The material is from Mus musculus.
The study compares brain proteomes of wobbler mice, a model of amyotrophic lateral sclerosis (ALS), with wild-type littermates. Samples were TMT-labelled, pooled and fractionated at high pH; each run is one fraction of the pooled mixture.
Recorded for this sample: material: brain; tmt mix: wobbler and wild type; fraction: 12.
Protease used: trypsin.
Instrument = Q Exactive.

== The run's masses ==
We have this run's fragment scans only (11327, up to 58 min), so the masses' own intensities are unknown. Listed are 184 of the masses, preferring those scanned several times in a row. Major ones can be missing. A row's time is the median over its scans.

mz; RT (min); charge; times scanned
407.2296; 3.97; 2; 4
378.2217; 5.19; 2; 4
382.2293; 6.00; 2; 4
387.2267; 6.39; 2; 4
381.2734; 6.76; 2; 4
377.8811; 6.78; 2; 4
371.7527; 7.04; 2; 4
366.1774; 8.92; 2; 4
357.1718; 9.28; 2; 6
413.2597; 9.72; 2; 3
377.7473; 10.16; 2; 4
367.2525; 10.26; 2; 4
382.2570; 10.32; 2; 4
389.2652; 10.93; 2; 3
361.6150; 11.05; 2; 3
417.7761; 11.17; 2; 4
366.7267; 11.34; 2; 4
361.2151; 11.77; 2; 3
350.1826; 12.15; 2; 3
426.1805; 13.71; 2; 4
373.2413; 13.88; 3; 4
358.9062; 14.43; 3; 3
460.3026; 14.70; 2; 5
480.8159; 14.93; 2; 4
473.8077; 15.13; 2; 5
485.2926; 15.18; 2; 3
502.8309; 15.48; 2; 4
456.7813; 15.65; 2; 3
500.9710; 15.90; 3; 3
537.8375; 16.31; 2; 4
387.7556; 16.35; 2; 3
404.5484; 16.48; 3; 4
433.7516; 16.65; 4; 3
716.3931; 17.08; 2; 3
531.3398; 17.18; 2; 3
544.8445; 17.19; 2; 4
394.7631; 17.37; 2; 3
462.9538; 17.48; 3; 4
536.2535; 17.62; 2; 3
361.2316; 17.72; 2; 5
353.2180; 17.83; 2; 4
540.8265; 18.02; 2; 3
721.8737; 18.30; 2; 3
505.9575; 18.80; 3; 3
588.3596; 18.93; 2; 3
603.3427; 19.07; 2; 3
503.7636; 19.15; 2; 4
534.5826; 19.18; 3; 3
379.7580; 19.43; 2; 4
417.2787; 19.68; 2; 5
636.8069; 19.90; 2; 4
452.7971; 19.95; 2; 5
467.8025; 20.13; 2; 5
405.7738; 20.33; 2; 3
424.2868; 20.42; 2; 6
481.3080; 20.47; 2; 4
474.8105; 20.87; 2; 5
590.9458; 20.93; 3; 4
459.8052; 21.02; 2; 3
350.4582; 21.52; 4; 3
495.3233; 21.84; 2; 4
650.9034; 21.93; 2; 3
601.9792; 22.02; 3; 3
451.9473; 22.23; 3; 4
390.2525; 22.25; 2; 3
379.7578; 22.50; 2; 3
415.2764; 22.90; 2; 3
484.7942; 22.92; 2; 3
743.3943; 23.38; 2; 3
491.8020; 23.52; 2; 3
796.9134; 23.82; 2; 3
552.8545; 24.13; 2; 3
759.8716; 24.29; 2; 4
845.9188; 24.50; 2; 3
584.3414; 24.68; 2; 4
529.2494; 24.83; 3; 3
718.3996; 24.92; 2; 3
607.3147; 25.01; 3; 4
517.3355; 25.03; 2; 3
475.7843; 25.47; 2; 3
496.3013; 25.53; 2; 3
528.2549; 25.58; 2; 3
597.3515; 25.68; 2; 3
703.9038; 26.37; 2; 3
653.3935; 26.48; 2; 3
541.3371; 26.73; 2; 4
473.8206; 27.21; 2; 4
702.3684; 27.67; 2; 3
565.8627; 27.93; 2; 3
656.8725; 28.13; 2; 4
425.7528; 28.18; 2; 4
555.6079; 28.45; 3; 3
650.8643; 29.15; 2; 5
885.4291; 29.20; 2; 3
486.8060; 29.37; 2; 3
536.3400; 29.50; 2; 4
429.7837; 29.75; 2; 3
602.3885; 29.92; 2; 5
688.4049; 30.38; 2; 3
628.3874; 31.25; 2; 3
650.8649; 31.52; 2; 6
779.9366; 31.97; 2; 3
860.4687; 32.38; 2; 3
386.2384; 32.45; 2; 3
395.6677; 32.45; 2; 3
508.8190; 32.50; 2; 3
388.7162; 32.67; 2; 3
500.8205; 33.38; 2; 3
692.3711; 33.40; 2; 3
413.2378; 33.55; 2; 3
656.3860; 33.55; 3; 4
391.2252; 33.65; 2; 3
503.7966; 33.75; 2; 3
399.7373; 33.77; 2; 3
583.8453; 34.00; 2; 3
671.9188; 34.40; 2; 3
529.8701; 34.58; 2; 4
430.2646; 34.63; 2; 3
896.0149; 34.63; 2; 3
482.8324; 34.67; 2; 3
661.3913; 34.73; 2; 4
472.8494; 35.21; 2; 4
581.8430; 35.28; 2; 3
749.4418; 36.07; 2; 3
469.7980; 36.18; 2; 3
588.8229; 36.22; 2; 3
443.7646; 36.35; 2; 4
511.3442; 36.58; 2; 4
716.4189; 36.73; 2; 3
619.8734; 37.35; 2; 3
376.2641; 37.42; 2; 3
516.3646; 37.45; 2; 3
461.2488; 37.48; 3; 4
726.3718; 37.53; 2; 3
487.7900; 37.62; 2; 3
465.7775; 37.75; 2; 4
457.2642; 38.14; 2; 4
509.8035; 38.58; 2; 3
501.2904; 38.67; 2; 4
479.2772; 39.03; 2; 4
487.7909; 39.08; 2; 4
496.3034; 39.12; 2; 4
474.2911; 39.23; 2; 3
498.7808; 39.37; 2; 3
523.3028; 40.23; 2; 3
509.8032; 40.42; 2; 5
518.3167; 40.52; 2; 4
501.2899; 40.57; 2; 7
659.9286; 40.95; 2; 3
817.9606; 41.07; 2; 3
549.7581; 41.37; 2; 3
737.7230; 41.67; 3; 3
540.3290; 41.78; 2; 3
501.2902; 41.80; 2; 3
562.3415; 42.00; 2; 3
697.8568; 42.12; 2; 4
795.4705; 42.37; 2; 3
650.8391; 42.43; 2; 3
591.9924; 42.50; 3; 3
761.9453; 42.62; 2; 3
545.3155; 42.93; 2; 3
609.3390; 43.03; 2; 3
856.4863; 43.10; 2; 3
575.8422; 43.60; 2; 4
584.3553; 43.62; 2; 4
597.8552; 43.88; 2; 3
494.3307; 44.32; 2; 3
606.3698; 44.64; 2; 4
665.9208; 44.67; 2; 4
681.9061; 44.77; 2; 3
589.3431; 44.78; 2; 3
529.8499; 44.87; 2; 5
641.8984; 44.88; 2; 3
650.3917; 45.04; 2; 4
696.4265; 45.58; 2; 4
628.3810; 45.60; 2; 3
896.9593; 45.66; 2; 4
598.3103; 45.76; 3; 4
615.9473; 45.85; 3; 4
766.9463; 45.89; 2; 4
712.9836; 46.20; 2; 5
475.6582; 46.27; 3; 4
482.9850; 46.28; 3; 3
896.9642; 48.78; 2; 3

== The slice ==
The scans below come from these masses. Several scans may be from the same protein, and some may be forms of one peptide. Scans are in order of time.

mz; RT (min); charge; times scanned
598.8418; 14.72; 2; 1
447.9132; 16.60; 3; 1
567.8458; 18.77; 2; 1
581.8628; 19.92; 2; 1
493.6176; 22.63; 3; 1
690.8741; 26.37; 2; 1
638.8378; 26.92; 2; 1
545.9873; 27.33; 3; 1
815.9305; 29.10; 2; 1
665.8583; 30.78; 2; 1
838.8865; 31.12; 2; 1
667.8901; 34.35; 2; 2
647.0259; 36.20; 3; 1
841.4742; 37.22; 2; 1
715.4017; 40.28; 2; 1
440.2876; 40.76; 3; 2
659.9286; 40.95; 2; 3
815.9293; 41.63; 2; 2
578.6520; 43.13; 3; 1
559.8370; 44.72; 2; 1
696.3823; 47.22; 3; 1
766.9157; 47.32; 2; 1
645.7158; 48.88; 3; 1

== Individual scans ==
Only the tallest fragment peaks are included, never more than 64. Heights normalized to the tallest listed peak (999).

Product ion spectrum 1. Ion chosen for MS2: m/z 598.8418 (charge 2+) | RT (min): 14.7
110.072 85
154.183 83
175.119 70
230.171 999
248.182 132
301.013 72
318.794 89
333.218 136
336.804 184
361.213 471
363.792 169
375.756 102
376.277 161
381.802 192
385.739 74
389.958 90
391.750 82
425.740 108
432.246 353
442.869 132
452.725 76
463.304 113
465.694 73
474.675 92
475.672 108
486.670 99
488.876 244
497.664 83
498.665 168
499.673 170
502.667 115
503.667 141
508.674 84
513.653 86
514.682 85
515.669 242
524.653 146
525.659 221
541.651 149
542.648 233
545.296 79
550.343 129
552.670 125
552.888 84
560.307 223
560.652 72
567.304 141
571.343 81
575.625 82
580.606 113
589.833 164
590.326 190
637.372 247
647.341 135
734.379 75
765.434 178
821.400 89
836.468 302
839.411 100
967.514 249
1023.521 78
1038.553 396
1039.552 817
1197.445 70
Peak labels: y1 376.277; y2 463.304; y3 550.343; y4 637.372; y5 765.434; y6 836.468; b1 361.213; b2 432.246; b3 560.307; b4 647.341; b5 734.379; b6 821.400; a1 333.218; precursor-H2O²⁺ 589.833; precursor-NH3²⁺ 590.326; cleaved tag 230.171
Peptide: [TMT6plex]-MAQSSSK[TMT6plex], secure
Protein: Cullin-1 (Cul1, Q9WTX6)

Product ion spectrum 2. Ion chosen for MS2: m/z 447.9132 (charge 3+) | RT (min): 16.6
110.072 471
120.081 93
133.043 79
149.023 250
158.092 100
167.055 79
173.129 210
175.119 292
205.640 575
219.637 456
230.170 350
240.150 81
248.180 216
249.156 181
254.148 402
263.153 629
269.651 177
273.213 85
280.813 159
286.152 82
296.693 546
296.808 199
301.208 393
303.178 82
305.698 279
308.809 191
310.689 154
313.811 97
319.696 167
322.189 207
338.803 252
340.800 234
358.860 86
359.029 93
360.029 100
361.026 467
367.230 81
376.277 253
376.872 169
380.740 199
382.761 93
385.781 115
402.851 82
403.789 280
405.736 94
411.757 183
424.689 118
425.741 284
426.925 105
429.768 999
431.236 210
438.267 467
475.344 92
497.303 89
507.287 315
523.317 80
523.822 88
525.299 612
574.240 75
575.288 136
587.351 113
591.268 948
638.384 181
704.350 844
Peak labels: y1 175.119; y2 303.178; y3 431.236; y4 591.268; y5 704.350; b1 301.208; b2 438.267; b2²⁺ 219.637; b3 525.299; b3²⁺ 263.153; b4 638.384; b4²⁺ 319.696; y1-NH3 158.092; y2-NH3 286.152; y4-NH3 574.240; b3-H2O 507.287; b3-H2O²⁺ 254.148; b4-H2O²⁺ 310.689; b5-H2O²⁺ 367.230; a1 273.213; a3 497.303; immonium H 110.072; immonium C(cam) 133.043; cleaved tag 230.170
Peptide: [TMT6plex]-AHSLLC[Carbamidomethyl]QQR, secure
Protein: 7-methylguanosine phosphate-specific 5'-nucleotidase (Nt5c3b, Q3UFY7)

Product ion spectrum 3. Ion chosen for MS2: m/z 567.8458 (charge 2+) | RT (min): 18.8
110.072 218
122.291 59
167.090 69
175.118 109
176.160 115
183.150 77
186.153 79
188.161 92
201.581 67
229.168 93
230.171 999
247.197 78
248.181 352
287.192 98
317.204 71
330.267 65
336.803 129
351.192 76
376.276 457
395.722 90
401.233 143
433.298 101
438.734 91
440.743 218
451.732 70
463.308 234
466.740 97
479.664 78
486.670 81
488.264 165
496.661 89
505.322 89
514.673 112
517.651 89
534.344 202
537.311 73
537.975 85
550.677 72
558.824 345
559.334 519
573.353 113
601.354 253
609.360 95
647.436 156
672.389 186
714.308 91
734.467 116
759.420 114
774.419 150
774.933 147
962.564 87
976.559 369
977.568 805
Peak labels: y1 376.276; y2 463.308; y3 534.344; y4 647.436; y5 734.467; b1 287.192; b2 401.233; b3 488.264; b4 601.354; b5 672.389; b6 759.420; a4 573.353; precursor-NH3²⁺ 559.334; cleaved tag 230.171
Peptide: [TMT6plex]-GNSLASK[TMT6plex], secure
Protein: Neurofibromin (Nf1, Q04690) (or a close relative)

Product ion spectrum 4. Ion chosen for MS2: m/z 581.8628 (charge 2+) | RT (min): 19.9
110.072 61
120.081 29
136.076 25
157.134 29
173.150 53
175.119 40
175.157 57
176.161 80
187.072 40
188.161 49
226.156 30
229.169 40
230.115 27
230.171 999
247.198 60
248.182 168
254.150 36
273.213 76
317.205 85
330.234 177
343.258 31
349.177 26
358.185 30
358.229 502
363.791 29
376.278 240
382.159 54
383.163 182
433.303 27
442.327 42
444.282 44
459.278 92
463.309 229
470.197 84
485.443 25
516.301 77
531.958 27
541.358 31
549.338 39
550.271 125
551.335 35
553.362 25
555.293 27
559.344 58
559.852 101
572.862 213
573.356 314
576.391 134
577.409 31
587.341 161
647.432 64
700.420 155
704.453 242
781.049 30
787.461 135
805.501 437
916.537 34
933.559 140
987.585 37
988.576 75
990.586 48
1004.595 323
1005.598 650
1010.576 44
Peak labels: y1 376.278; y2 463.309; y3 576.391; y4 647.432; y5 704.453; y6 805.501; b1 358.229; b2 459.278; b3 516.301; b4 587.341; b5 700.420; b6 787.461; a1 330.234; a4 559.344; precursor-H2O²⁺ 572.862; precursor-NH3²⁺ 573.356; internal-TGA 230.115; cleaved tag 230.171
Peptide: [TMT6plex]-QTGALSK[TMT6plex], secure
Protein: Iron-sulfur clusters transporter ABCB7, mitochondrial (Abcb7, Q61102)

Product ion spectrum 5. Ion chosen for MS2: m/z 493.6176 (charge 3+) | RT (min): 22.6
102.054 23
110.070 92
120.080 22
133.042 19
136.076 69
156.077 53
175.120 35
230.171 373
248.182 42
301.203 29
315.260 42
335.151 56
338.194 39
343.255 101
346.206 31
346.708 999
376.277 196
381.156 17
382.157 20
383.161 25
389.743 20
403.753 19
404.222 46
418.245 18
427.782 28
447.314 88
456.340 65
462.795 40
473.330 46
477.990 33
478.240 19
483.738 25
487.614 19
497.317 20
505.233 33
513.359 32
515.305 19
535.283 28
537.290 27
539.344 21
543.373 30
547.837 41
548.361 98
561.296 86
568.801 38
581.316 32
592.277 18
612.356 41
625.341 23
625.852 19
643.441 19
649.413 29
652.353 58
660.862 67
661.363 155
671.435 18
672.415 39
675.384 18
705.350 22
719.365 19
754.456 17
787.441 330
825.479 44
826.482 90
Peak labels: y1 376.277; y3²⁺ 346.708; y4²⁺ 404.222; y7²⁺ 568.801; b1 343.255; b2 456.340; b3 543.373; b4 672.415; b5 787.441; y3-NH3 675.384; y3-NH3²⁺ 338.194; a1 315.260; precursor-H2O³⁺ 487.614; immonium E 102.054; immonium C(cam) 133.042; cleaved tag 230.171
Peptide: [TMT6plex]-IISEDC[Carbamidomethyl]RK[TMT6plex], secure
Protein: 7-methylguanosine phosphate-specific 5'-nucleotidase (Nt5c3b, Q3UFY7)

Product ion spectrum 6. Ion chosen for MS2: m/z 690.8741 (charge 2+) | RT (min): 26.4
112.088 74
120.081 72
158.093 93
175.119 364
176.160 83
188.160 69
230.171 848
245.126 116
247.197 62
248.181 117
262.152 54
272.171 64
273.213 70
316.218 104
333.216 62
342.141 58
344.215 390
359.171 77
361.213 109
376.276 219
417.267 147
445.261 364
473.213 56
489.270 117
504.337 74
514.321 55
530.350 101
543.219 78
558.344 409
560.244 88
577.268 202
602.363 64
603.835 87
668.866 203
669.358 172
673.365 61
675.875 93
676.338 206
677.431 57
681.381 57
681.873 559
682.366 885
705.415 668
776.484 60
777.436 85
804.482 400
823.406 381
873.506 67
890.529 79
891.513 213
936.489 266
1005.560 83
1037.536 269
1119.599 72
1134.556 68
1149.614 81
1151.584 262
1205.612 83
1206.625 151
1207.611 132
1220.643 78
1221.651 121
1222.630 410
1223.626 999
Peak labels: y1 175.119; y2 262.152; y5 577.268; y6 676.338; y7 823.406; y8 936.489; y9 1037.536; b1 344.215; b2 445.261; b3 558.344; b4 705.415; b5 804.482; b6 891.513; b7 1005.560; b8 1119.599; b9 1206.625; y1-NH3 158.093; y2-NH3 245.126; y3-NH3 359.171; y4-NH3 473.213; y5-NH3 560.244; b6-H2O 873.506; a1 316.218; a2 417.267; a3 530.350; a5 776.484; precursor-H2O²⁺ 681.873; precursor-NH3²⁺ 682.366; immonium R-NH3 112.088; immonium F 120.081; cleaved tag 230.171
Peptide: [TMT6plex]-NTLFVSNNSR, secure
Protein: Chronophin (Pdxp, P60487)

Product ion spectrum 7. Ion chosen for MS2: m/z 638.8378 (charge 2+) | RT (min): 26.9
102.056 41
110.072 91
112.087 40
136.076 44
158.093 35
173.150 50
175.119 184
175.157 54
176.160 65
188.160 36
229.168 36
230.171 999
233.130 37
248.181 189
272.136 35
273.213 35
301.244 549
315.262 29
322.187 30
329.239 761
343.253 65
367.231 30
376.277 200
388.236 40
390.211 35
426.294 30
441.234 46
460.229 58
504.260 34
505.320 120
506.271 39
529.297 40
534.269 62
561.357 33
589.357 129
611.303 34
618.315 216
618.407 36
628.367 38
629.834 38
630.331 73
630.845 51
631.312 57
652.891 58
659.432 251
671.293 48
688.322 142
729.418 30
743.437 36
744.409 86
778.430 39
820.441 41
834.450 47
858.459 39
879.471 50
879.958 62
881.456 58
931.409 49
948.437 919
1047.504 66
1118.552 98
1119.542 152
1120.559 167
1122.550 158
Peak labels: y1 175.119; y6 688.322; y8 948.437; b1 329.239; b2 426.294; b3 589.357; b5 743.437; y1-NH3 158.093; y2-NH3 272.136; y6-NH3 671.293; y8-NH3 931.409; a1 301.244; a3 561.357; precursor-H2O²⁺ 629.834; precursor-NH3²⁺ 630.331; immonium R-NH3 112.087; immonium Y 136.076; cleaved tag 230.171
Peptide: [TMT6plex]-VPYPGMNNR, secure
Protein: Tyrosine-protein kinase Fyn (Fyn, P39688) (or a close relative)

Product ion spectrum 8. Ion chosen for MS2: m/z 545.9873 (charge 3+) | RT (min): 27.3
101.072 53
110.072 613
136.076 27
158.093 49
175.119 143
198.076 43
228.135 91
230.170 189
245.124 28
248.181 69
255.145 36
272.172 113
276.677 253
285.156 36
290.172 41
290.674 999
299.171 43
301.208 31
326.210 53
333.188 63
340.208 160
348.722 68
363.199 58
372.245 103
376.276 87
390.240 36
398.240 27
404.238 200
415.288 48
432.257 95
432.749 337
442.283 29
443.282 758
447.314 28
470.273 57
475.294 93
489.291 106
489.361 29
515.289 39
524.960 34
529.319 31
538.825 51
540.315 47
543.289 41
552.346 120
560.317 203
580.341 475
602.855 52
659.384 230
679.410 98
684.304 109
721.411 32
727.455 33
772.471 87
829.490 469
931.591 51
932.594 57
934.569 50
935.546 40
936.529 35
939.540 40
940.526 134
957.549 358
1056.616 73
Peak labels: y1 175.119; y3 333.188; y4 432.257; y5 560.317; y6 659.384; y7 772.471; y8 829.490; y9 957.549; y10 1056.616; b1 301.208; b2 372.245; b3 443.282; b4 580.341; b4²⁺ 290.674; b5 679.410; b5²⁺ 340.208; b6²⁺ 404.238; b7²⁺ 432.749; b8²⁺ 489.291; b9²⁺ 538.825; b10²⁺ 602.855; y1-NH3 158.093; y2-NH3 245.124; y5-NH3 543.289; y9-H2O 939.540; y9-NH3 940.526; y9-H2O²⁺ 470.273; a3 415.288; a4 552.346; precursor-NH3³⁺ 540.315; internal-VQ 228.135; internal-VQG 285.156; internal-QGL 299.171; internal-VQGL 398.240; immonium Q 101.072; immonium H 110.072; cleaved tag 230.170
Peptide: [TMT6plex]-AAAHVQGLVQVASR, secure
Protein: Acyl-CoA-binding domain-containing protein 6 (Acbd6, Q9D061)

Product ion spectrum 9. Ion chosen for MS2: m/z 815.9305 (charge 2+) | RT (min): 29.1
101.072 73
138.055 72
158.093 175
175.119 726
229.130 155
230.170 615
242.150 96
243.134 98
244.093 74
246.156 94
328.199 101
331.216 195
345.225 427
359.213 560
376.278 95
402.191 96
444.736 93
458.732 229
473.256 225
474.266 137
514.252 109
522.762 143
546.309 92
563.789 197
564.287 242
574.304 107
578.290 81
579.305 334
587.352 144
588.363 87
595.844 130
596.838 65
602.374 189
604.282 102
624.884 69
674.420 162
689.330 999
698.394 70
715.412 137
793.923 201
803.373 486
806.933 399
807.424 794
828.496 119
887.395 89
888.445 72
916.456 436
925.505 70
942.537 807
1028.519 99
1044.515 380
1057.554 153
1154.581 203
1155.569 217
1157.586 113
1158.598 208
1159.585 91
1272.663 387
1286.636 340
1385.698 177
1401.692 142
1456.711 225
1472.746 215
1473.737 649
Peak labels: y1 175.119; y2 246.156; y3 345.225; y4 474.266; y5 587.352; y6 715.412; y7 828.496; y8 942.537; y9 1057.554; y11 1272.663; b1 359.213; b2 473.256; b3 574.304; b4 689.330; b5 803.373; b6 916.456; b7 1044.515; b9 1286.636; b10 1385.698; y1-NH3 158.093; y2-NH3 229.130; y3-NH3 328.199; y8-NH3 925.505; a1 331.216; a3 546.309; precursor-H2O²⁺ 806.933; precursor-NH3²⁺ 807.424; internal-IQ 242.150; internal-LE 243.134; immonium Q 101.072; cleaved tag 230.170
Peptide: [TMT6plex]-ENTDNIQLEVAR, secure
Protein: Adhesion G protein-coupled receptor L3 (Adgrl3, Q80TS3)

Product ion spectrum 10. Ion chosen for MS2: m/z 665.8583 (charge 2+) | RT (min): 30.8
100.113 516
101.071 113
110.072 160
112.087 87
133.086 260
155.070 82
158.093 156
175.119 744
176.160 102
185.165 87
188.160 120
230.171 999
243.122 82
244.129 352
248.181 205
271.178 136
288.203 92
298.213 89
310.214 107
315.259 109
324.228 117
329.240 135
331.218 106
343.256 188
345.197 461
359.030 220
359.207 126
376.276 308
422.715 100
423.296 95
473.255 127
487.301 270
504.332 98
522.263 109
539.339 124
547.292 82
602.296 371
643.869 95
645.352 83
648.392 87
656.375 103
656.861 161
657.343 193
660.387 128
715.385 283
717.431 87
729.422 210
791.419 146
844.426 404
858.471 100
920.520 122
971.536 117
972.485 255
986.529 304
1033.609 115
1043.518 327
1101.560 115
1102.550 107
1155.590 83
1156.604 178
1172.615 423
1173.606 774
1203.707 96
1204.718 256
Peak labels: y1 175.119; y2 288.203; y4 487.301; y6 729.422; y7 858.471; y8 986.529; b1 345.197; b2 473.255; b3 602.296; b4 715.385; b5 844.426; b6 972.485; b7 1043.518; b8 1156.604; y1-NH3 158.093; y2-NH3 271.178; precursor-H2O²⁺ 656.861; precursor-NH3²⁺ 657.343; immonium Q 101.071; immonium R-NH3 112.087; cleaved tag 230.171
Peptide: [TMT6plex]-DQELEQALR, secure
Protein: Rootletin (Crocc, Q8CJ40)

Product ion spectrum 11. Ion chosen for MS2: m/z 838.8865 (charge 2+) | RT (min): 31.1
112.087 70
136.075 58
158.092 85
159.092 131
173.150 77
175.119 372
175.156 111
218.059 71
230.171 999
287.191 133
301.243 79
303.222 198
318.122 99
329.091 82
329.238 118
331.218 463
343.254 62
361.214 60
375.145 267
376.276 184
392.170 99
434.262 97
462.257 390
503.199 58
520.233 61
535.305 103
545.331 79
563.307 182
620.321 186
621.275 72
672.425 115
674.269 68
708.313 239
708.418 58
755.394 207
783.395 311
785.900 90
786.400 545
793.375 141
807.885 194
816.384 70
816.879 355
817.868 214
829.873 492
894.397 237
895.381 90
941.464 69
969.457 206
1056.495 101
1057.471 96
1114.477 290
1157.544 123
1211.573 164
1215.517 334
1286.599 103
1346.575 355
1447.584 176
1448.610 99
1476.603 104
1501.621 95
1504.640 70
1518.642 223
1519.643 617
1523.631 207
Peak labels: y1 175.119; y3 392.170; y4 520.233; y5 621.275; y6 708.313; y7 894.397; y8 1057.471; y9 1114.477; y10 1215.517; y11 1346.575; b1 331.218; b2 462.257; b3 563.307; b4 620.321; b5 783.395; b6 969.457; b7 1056.495; b8 1157.544; y1-NH3 158.092; y2-NH3 318.122; y3-NH3 375.145; y4-NH3 503.199; a1 303.222; a2 434.262; a3 535.305; a5 755.394; precursor-H2O²⁺ 829.873; internal-GC[Carbamidomethyl] 218.059; immonium R-NH3 112.087; immonium Y 136.075; immonium W 159.092; cleaved tag 230.171
Peptide: [TMT6plex]-TMTGYWSTQGC[Carbamidomethyl]R, secure
Protein: Adhesion G protein-coupled receptor L3 (Adgrl3, Q80TS3)

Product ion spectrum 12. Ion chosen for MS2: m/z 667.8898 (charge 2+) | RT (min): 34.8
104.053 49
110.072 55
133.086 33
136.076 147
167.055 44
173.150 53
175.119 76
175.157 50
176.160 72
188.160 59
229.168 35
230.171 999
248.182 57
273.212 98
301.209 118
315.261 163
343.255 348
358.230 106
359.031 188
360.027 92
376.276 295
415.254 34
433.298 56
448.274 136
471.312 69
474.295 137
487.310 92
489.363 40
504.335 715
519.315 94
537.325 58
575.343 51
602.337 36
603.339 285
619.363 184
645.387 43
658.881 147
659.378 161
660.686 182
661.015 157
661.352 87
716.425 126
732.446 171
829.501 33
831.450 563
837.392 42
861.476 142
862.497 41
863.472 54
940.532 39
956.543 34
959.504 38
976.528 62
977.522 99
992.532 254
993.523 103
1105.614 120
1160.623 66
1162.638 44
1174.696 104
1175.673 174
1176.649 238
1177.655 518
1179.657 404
Peak labels: y1 376.276; y2 504.335; y3 619.363; y4 732.446; y6 992.532; b1 343.255; b2 474.295; b3 603.339; b4 716.425; b5 831.450; b6 959.504; y2-NH3 487.310; y3-NH3 602.337; a1 315.261; a3 575.343; precursor-H2O²⁺ 658.881; precursor-NH3²⁺ 659.378; immonium M 104.053; cleaved tag 230.171
Peptide: [TMT6plex]-LMEIDQK[TMT6plex], secure
Protein: Engulfment and cell motility protein 1 (Elmo1, Q8BPU7)

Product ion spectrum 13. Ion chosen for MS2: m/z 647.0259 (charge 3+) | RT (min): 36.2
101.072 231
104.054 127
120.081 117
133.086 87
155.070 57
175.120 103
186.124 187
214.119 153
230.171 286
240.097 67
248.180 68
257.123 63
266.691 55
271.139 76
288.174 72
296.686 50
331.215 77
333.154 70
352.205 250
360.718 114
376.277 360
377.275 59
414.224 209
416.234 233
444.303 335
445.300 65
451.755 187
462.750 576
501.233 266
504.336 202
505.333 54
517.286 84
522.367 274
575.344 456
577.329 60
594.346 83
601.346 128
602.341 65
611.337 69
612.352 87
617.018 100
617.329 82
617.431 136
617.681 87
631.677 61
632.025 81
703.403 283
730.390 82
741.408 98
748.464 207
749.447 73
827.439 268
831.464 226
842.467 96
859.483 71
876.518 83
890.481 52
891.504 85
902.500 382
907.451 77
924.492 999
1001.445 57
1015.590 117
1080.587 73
Peak labels: y1 175.120; y5 601.346; y6 730.390; y7 827.439; y7²⁺ 414.224; y8 924.492; y8²⁺ 462.750; b1 331.215; b2 444.303; b3 575.344; b4 703.403; b5 831.464; b6 902.500; b7 1015.590; immonium Q 101.072; immonium M 104.054; cleaved tag 230.171
Peptide: [TMT6plex]-TLMQQALPPEAQQVR, secure
Protein: ADP-ribosylation factor-binding protein GGA1 (Gga1, Q8R0H9)

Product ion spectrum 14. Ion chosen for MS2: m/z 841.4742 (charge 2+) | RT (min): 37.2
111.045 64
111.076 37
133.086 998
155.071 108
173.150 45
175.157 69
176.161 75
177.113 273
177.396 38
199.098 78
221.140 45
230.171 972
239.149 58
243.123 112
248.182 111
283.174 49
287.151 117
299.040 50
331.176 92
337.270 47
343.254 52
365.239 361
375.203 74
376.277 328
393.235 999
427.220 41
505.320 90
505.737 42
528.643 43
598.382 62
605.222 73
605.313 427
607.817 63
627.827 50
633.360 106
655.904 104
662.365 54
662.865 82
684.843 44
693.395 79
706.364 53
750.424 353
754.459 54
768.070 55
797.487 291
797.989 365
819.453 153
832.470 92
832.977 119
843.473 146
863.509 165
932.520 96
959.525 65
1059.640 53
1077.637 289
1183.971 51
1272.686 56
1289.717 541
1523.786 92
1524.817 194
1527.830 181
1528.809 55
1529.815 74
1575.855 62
Peak labels: y1 376.277; y2 505.320; y4 693.395; y5 750.424; y6 863.509; y8 1077.637; y10 1289.717; b1 393.235; b3 605.313; b4 706.364; b5 819.453; b6 932.520; y8-H2O 1059.640; y10-NH3 1272.686; a1 365.239; precursor-H2O²⁺ 832.470; internal-PDTL 427.220; cleaved tag 230.171; precursor-H2O²⁺+i 832.977
Peptide: [TMT6plex]-YPDTLLGSTEK[TMT6plex], secure
Protein: A-type voltage-gated potassium channel KCND3 (Kcnd3, Q9Z0V1)

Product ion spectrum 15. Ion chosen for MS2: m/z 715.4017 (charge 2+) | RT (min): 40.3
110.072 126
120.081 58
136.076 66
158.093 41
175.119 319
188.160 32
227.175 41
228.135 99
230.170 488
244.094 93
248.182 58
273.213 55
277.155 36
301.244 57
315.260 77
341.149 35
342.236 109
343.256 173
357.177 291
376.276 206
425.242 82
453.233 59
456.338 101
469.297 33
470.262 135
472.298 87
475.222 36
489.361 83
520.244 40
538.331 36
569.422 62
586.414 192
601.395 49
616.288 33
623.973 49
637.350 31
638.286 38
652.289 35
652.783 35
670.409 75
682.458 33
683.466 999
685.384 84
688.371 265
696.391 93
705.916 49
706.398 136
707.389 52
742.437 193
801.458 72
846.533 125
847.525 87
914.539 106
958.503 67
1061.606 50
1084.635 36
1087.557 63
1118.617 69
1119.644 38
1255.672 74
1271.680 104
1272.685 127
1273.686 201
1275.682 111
Peak labels: y1 175.119; y6 742.437; y8 958.503; y9 1087.557; b1 343.256; b2 472.298; b4 688.371; b5 801.458; b6 914.539; b7 1061.606; b8 1118.617; b9 1255.672; y1-NH3 158.093; a1 315.260; precursor-H2O²⁺ 706.398; immonium H 110.072; immonium F 120.081; cleaved tag 230.170
Peptide: [TMT6plex]-LETDILFGHR, secure
Protein: Chronophin (Pdxp, P60487)

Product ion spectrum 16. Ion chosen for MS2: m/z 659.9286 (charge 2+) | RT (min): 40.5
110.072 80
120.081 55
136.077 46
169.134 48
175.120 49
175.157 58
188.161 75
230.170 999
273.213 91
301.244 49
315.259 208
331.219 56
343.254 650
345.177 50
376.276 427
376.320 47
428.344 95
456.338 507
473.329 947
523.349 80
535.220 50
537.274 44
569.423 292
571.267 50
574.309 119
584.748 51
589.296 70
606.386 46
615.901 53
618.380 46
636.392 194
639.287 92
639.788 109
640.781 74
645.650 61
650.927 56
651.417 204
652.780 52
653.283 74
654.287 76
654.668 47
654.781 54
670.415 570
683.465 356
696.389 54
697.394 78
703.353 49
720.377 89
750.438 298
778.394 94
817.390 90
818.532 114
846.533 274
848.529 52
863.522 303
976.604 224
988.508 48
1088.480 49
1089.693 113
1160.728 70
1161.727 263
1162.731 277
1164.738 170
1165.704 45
Peak labels: y1 376.276; y2 473.329; y3 636.392; y4 750.438; y5 863.522; y6 976.604; b1 343.254; b2 456.338; b3 569.423; b4 683.465; b5 846.533; y3-H2O 618.380; a1 315.259; a2 428.344; a5 818.532; precursor-H2O²⁺ 650.927; precursor-NH3²⁺ 651.417; immonium Y 136.077; cleaved tag 230.170
Peptide: [TMT6plex]-LILNYPK[TMT6plex], secure
Protein: Neurofibromin (Nf1, Q04690)

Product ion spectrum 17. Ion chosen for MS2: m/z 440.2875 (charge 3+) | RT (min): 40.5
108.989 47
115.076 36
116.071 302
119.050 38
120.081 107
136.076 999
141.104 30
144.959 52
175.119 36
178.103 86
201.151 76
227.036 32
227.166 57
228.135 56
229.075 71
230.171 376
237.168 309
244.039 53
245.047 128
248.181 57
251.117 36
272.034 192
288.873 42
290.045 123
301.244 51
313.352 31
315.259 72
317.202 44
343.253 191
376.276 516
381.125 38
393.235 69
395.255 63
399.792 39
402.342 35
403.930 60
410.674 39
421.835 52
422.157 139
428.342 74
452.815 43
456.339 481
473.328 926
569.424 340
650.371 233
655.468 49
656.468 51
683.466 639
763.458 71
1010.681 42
The same neutral mass as scan 16, in a different charge state and at about the same time. The peaks in common include that scan's b1, b2, b3, b4, y1 and y2.
Peak labels: y1 376.276; y2 473.328; y2²⁺ 237.168; b1 343.253; b2 456.339; b3 569.424; b4 683.466; a1 315.259; a2 428.342; a4 655.468; internal-LN 228.135; immonium Y 136.076; cleaved tag 230.171
Peptide: [TMT6plex]-LILNYPK[TMT6plex], probable
Protein: Neurofibromin (Nf1, Q04690)

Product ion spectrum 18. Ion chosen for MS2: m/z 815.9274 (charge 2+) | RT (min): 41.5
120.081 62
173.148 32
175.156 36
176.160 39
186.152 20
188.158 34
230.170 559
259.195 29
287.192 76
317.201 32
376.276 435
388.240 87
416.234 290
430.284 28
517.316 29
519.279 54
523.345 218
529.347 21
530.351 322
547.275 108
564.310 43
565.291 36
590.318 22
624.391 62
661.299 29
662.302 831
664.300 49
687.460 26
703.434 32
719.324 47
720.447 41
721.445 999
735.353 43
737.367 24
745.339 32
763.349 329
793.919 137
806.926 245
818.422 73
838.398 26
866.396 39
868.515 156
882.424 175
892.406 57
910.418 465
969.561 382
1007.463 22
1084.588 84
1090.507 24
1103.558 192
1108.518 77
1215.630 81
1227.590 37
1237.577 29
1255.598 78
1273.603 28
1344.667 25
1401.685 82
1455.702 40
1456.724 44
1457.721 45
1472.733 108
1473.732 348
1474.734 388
Peak labels: y1 376.276; y2 523.345; y3 624.391; y4 721.445; y5 868.515; y6 969.561; y7 1084.588; y8 1215.630; y9 1344.667; b1 287.192; b2 416.234; b3 547.275; b4 662.302; b5 763.349; b6 910.418; b7 1007.463; b8 1108.518; b9 1255.598; y4-H2O 703.434; b5-H2O 745.339; b6-H2O 892.406; b8-H2O 1090.507; b9-H2O 1237.577; a1 259.195; a2 388.240; a3 519.279; a5 735.353; a6 882.424; a9 1227.590; precursor-H2O²⁺ 806.926; immonium F 120.081; cleaved tag 230.170
Peptide: [TMT6plex]-GEMDTFPTFK[TMT6plex], secure
Protein: ATP synthase peripheral stalk subunit F6, mitochondrial (Atp5pf, P97450)

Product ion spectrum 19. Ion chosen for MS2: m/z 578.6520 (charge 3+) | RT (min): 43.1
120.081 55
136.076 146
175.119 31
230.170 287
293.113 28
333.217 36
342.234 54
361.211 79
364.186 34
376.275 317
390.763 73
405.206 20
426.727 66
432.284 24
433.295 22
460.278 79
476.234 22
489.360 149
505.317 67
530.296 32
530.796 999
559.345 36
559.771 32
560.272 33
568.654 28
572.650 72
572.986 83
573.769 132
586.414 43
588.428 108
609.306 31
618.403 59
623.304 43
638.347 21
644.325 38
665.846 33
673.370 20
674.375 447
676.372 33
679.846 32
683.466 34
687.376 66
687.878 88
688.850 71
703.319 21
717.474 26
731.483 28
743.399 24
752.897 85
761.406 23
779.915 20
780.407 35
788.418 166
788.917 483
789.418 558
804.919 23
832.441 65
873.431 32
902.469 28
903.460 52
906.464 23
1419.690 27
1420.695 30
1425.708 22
Peak labels: y1 376.275; y2 489.360; y3 588.428; y7²⁺ 530.796; y10²⁺ 687.376; b1 361.211; b2 460.278; b3 559.345; b4 674.375; b5 761.406; b6 832.441; b5-H2O 743.399; a1 333.217; a2 432.284; precursor-H2O³⁺ 572.650; precursor-NH3³⁺ 572.986; internal-E[Cation:Na]VI 364.186; immonium Y 136.076; cleaved tag 230.170; y10²⁺+i 687.878
Peptide: [TMT6plex]-MVVDSAYEVIK[TMT6plex] with a sodium ion in place of a proton (+21.982 Da); the site is not settled, probable
Protein: L-lactate dehydrogenase B chain (Ldhb, P16125)

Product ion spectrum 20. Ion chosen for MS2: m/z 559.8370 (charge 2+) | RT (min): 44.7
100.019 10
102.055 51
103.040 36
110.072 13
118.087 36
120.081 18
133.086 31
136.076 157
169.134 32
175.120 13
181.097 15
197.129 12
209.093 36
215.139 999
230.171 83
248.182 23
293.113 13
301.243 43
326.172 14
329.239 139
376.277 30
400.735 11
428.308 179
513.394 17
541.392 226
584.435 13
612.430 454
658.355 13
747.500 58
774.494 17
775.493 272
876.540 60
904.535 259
Peak labels: y1 118.087; y2 215.139; b1 329.239; b2 428.308; b3 541.392; b4 612.430; b5 775.493; b6 904.535; y2-H2O 197.129; y3-H2O 326.172; a1 301.243; a3 513.394; a4 584.435; a5 747.500; a6 876.540; internal-YE 293.113; immonium E 102.055; immonium Y 136.076; cleaved tag 230.171
Peptide: [TMT6plex]-VVLAYEPV, secure
Protein: Triosephosphate isomerase (Tpi1, P17751)

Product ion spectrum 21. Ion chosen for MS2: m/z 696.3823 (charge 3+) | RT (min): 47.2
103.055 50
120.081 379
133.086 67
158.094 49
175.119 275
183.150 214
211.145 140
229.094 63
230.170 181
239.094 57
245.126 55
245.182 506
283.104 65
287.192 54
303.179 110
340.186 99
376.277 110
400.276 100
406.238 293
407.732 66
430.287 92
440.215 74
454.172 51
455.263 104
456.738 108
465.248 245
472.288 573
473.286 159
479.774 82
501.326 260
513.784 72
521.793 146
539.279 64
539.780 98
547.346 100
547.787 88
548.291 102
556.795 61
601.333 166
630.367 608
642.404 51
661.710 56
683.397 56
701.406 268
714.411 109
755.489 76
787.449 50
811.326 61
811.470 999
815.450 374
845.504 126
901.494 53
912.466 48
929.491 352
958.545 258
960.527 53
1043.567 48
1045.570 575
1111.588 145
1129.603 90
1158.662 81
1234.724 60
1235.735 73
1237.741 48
Peak labels: y1 175.119; y4 472.288; y5 601.333; y6 714.411; y7 811.470; y7²⁺ 406.238; y8 958.545; y8²⁺ 479.774; y9 1045.570; y10 1158.662; b2 430.287; b3 501.326; b4 630.367; b5 701.406; b6 815.450; b7 929.491; b9 1129.603; y1-NH3 158.094; y2-NH3 245.126; y4-NH3 455.263; b5-H2O 683.397; b7-NH3 912.466; b9-H2O 1111.588; a6 787.449; a7 901.494; internal-PL-CO 183.150; internal-PL 211.145; internal-NN 229.094; internal-PLE 340.186; immonium F 120.081; cleaved tag 230.170
Peptide: [TMT6plex]-SLAEANNLSFPLEPLSR, secure
Protein: Cyclin-Y (Ccny, Q8BGU5)

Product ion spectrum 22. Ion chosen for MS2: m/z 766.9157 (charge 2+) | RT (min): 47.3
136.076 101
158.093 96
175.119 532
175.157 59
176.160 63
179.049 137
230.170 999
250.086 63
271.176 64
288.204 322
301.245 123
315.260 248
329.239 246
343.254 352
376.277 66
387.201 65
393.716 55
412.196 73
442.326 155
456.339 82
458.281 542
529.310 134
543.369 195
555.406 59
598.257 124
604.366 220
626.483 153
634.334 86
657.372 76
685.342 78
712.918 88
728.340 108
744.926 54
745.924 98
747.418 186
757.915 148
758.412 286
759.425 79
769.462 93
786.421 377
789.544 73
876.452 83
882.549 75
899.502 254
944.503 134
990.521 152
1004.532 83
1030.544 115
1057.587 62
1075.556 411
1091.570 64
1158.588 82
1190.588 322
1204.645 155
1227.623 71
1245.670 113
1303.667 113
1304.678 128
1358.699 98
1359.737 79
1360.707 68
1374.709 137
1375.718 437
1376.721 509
Peak labels: y1 175.119; y2 288.204; y5 634.334; y6 747.418; y7 876.452; y8 1004.532; y9 1075.556; y10 1190.588; b1 343.254; b2 458.281; b3 529.310; b4 657.372; b5 786.421; b6 899.502; b7 1030.544; b8 1158.588; y1-NH3 158.093; y2-NH3 271.176; b9-H2O 1227.623; a1 315.260; precursor-H2O²⁺ 757.915; precursor-NH3²⁺ 758.412; cleaved tag 230.170
Peptide: [TMT6plex]-IDAQEIMQSLR, secure
Protein: Mitochondrial adenyl nucleotide antiporter SLC25A25 (Slc25a25, A2ASZ8)
Probably mixed in: [TMT6plex]-VLTPELYAELR [z=2] - b2 442.326; b3 543.369; b5 769.462; b6 882.549; y8 990.521; y9 1091.570

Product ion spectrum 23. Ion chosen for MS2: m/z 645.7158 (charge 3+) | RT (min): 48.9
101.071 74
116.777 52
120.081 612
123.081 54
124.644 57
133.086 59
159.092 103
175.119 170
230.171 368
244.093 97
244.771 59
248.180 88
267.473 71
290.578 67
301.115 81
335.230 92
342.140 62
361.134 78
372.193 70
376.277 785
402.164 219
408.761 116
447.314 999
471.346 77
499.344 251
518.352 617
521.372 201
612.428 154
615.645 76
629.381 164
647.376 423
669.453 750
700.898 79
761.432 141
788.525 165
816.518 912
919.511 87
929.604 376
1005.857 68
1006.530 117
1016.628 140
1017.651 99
Peak labels: y1 376.277; y2 447.314; y3 518.352; y5 761.432; y7 919.511; y8 1006.530; b3 499.344; b4 612.428; b5 669.453; b6 816.518; b7 929.604; b8 1016.628; y4-NH3 629.381; a3 471.346; a6 788.525; internal-DQ 244.093; internal-GDQ 301.115; internal-STGD 361.134; internal-TGDQ 402.164; immonium Q 101.071; immonium F 120.081; cleaved tag 230.171
Peptide: [TMT6plex]-LGVLGFLSTGDQAAK[TMT6plex], secure
Protein: Neuroligin-2 (Nlgn2, Q69ZK9) (or a close relative)

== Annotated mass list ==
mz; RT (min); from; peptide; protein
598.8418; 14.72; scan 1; [TMT6plex]-MAQSSSK[TMT6plex]; Cul1
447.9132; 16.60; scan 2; [TMT6plex]-AHSLLC[Carbamidomethyl]QQR; Nt5c3b
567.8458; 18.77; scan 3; [TMT6plex]-GNSLASK[TMT6plex]; Nf1 (or a close relative)
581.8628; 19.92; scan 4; [TMT6plex]-QTGALSK[TMT6plex]; Abcb7
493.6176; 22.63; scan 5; [TMT6plex]-IISEDC[Carbamidomethyl]RK[TMT6plex]; Nt5c3b
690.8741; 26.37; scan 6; [TMT6plex]-NTLFVSNNSR; Pdxp
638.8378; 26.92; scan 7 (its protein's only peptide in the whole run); [TMT6plex]-VPYPGMNNR; Fyn (or a close relative) (rests on one peptide)
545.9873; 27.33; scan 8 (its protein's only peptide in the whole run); [TMT6plex]-AAAHVQGLVQVASR; Acbd6 (rests on one peptide)
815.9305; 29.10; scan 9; [TMT6plex]-ENTDNIQLEVAR; Adgrl3
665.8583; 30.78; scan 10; [TMT6plex]-DQELEQALR; Crocc
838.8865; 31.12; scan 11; [TMT6plex]-TMTGYWSTQGC[Carbamidomethyl]R; Adgrl3
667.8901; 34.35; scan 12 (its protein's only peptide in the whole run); [TMT6plex]-LMEIDQK[TMT6plex]; Elmo1 (rests on one peptide)
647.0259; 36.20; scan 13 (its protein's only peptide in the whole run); [TMT6plex]-TLMQQALPPEAQQVR; Gga1 (rests on one peptide)
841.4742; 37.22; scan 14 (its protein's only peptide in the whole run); [TMT6plex]-YPDTLLGSTEK[TMT6plex]; Kcnd3 (rests on one peptide)
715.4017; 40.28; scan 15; [TMT6plex]-LETDILFGHR; Pdxp
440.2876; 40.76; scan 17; [TMT6plex]-LILNYPK[TMT6plex]; Nf1
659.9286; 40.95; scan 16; [TMT6plex]-LILNYPK[TMT6plex]; Nf1
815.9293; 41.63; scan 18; [TMT6plex]-GEMDTFPTFK[TMT6plex]; Atp5pf
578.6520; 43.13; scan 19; [TMT6plex]-MVVDSAYEVIK[TMT6plex] with a sodium ion in place of a proton (+21.982 Da); the site is not settled; Ldhb
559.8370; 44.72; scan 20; [TMT6plex]-VVLAYEPV; Tpi1
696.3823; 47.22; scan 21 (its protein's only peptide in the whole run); [TMT6plex]-SLAEANNLSFPLEPLSR; Ccny (rests on one peptide)
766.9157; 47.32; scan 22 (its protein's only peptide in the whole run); [TMT6plex]-IDAQEIMQSLR; Slc25a25 (rests on one peptide)
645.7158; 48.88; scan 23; [TMT6plex]-LGVLGFLSTGDQAAK[TMT6plex]; Nlgn2 (or a close relative)

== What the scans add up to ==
- Scans 2 and 5: 2 peptides of 7-methylguanosine phosphate-specific 5'-nucleotidase (Nt5c3b, Q3UFY7). These scans cover residues 68-75 and 109-117 of its 300 residues.
- Scans 3, 16 and 17: 2 peptides of Neurofibromin (Nf1, Q04690). These scans cover residues 792-798 and 1279-1285 of its 2841 residues. 1 of the peptides could also come from a close relative.
- Scans 6 and 15: 2 peptides of Chronophin (Pdxp, P60487). These scans cover residues 53-62 and 236-245 of its 292 residues.
- Scans 9 and 11: 2 peptides of Adhesion G protein-coupled receptor L3 (Adgrl3, Q80TS3). These scans cover residues 760-771 and 895-906 of its 1537 residues.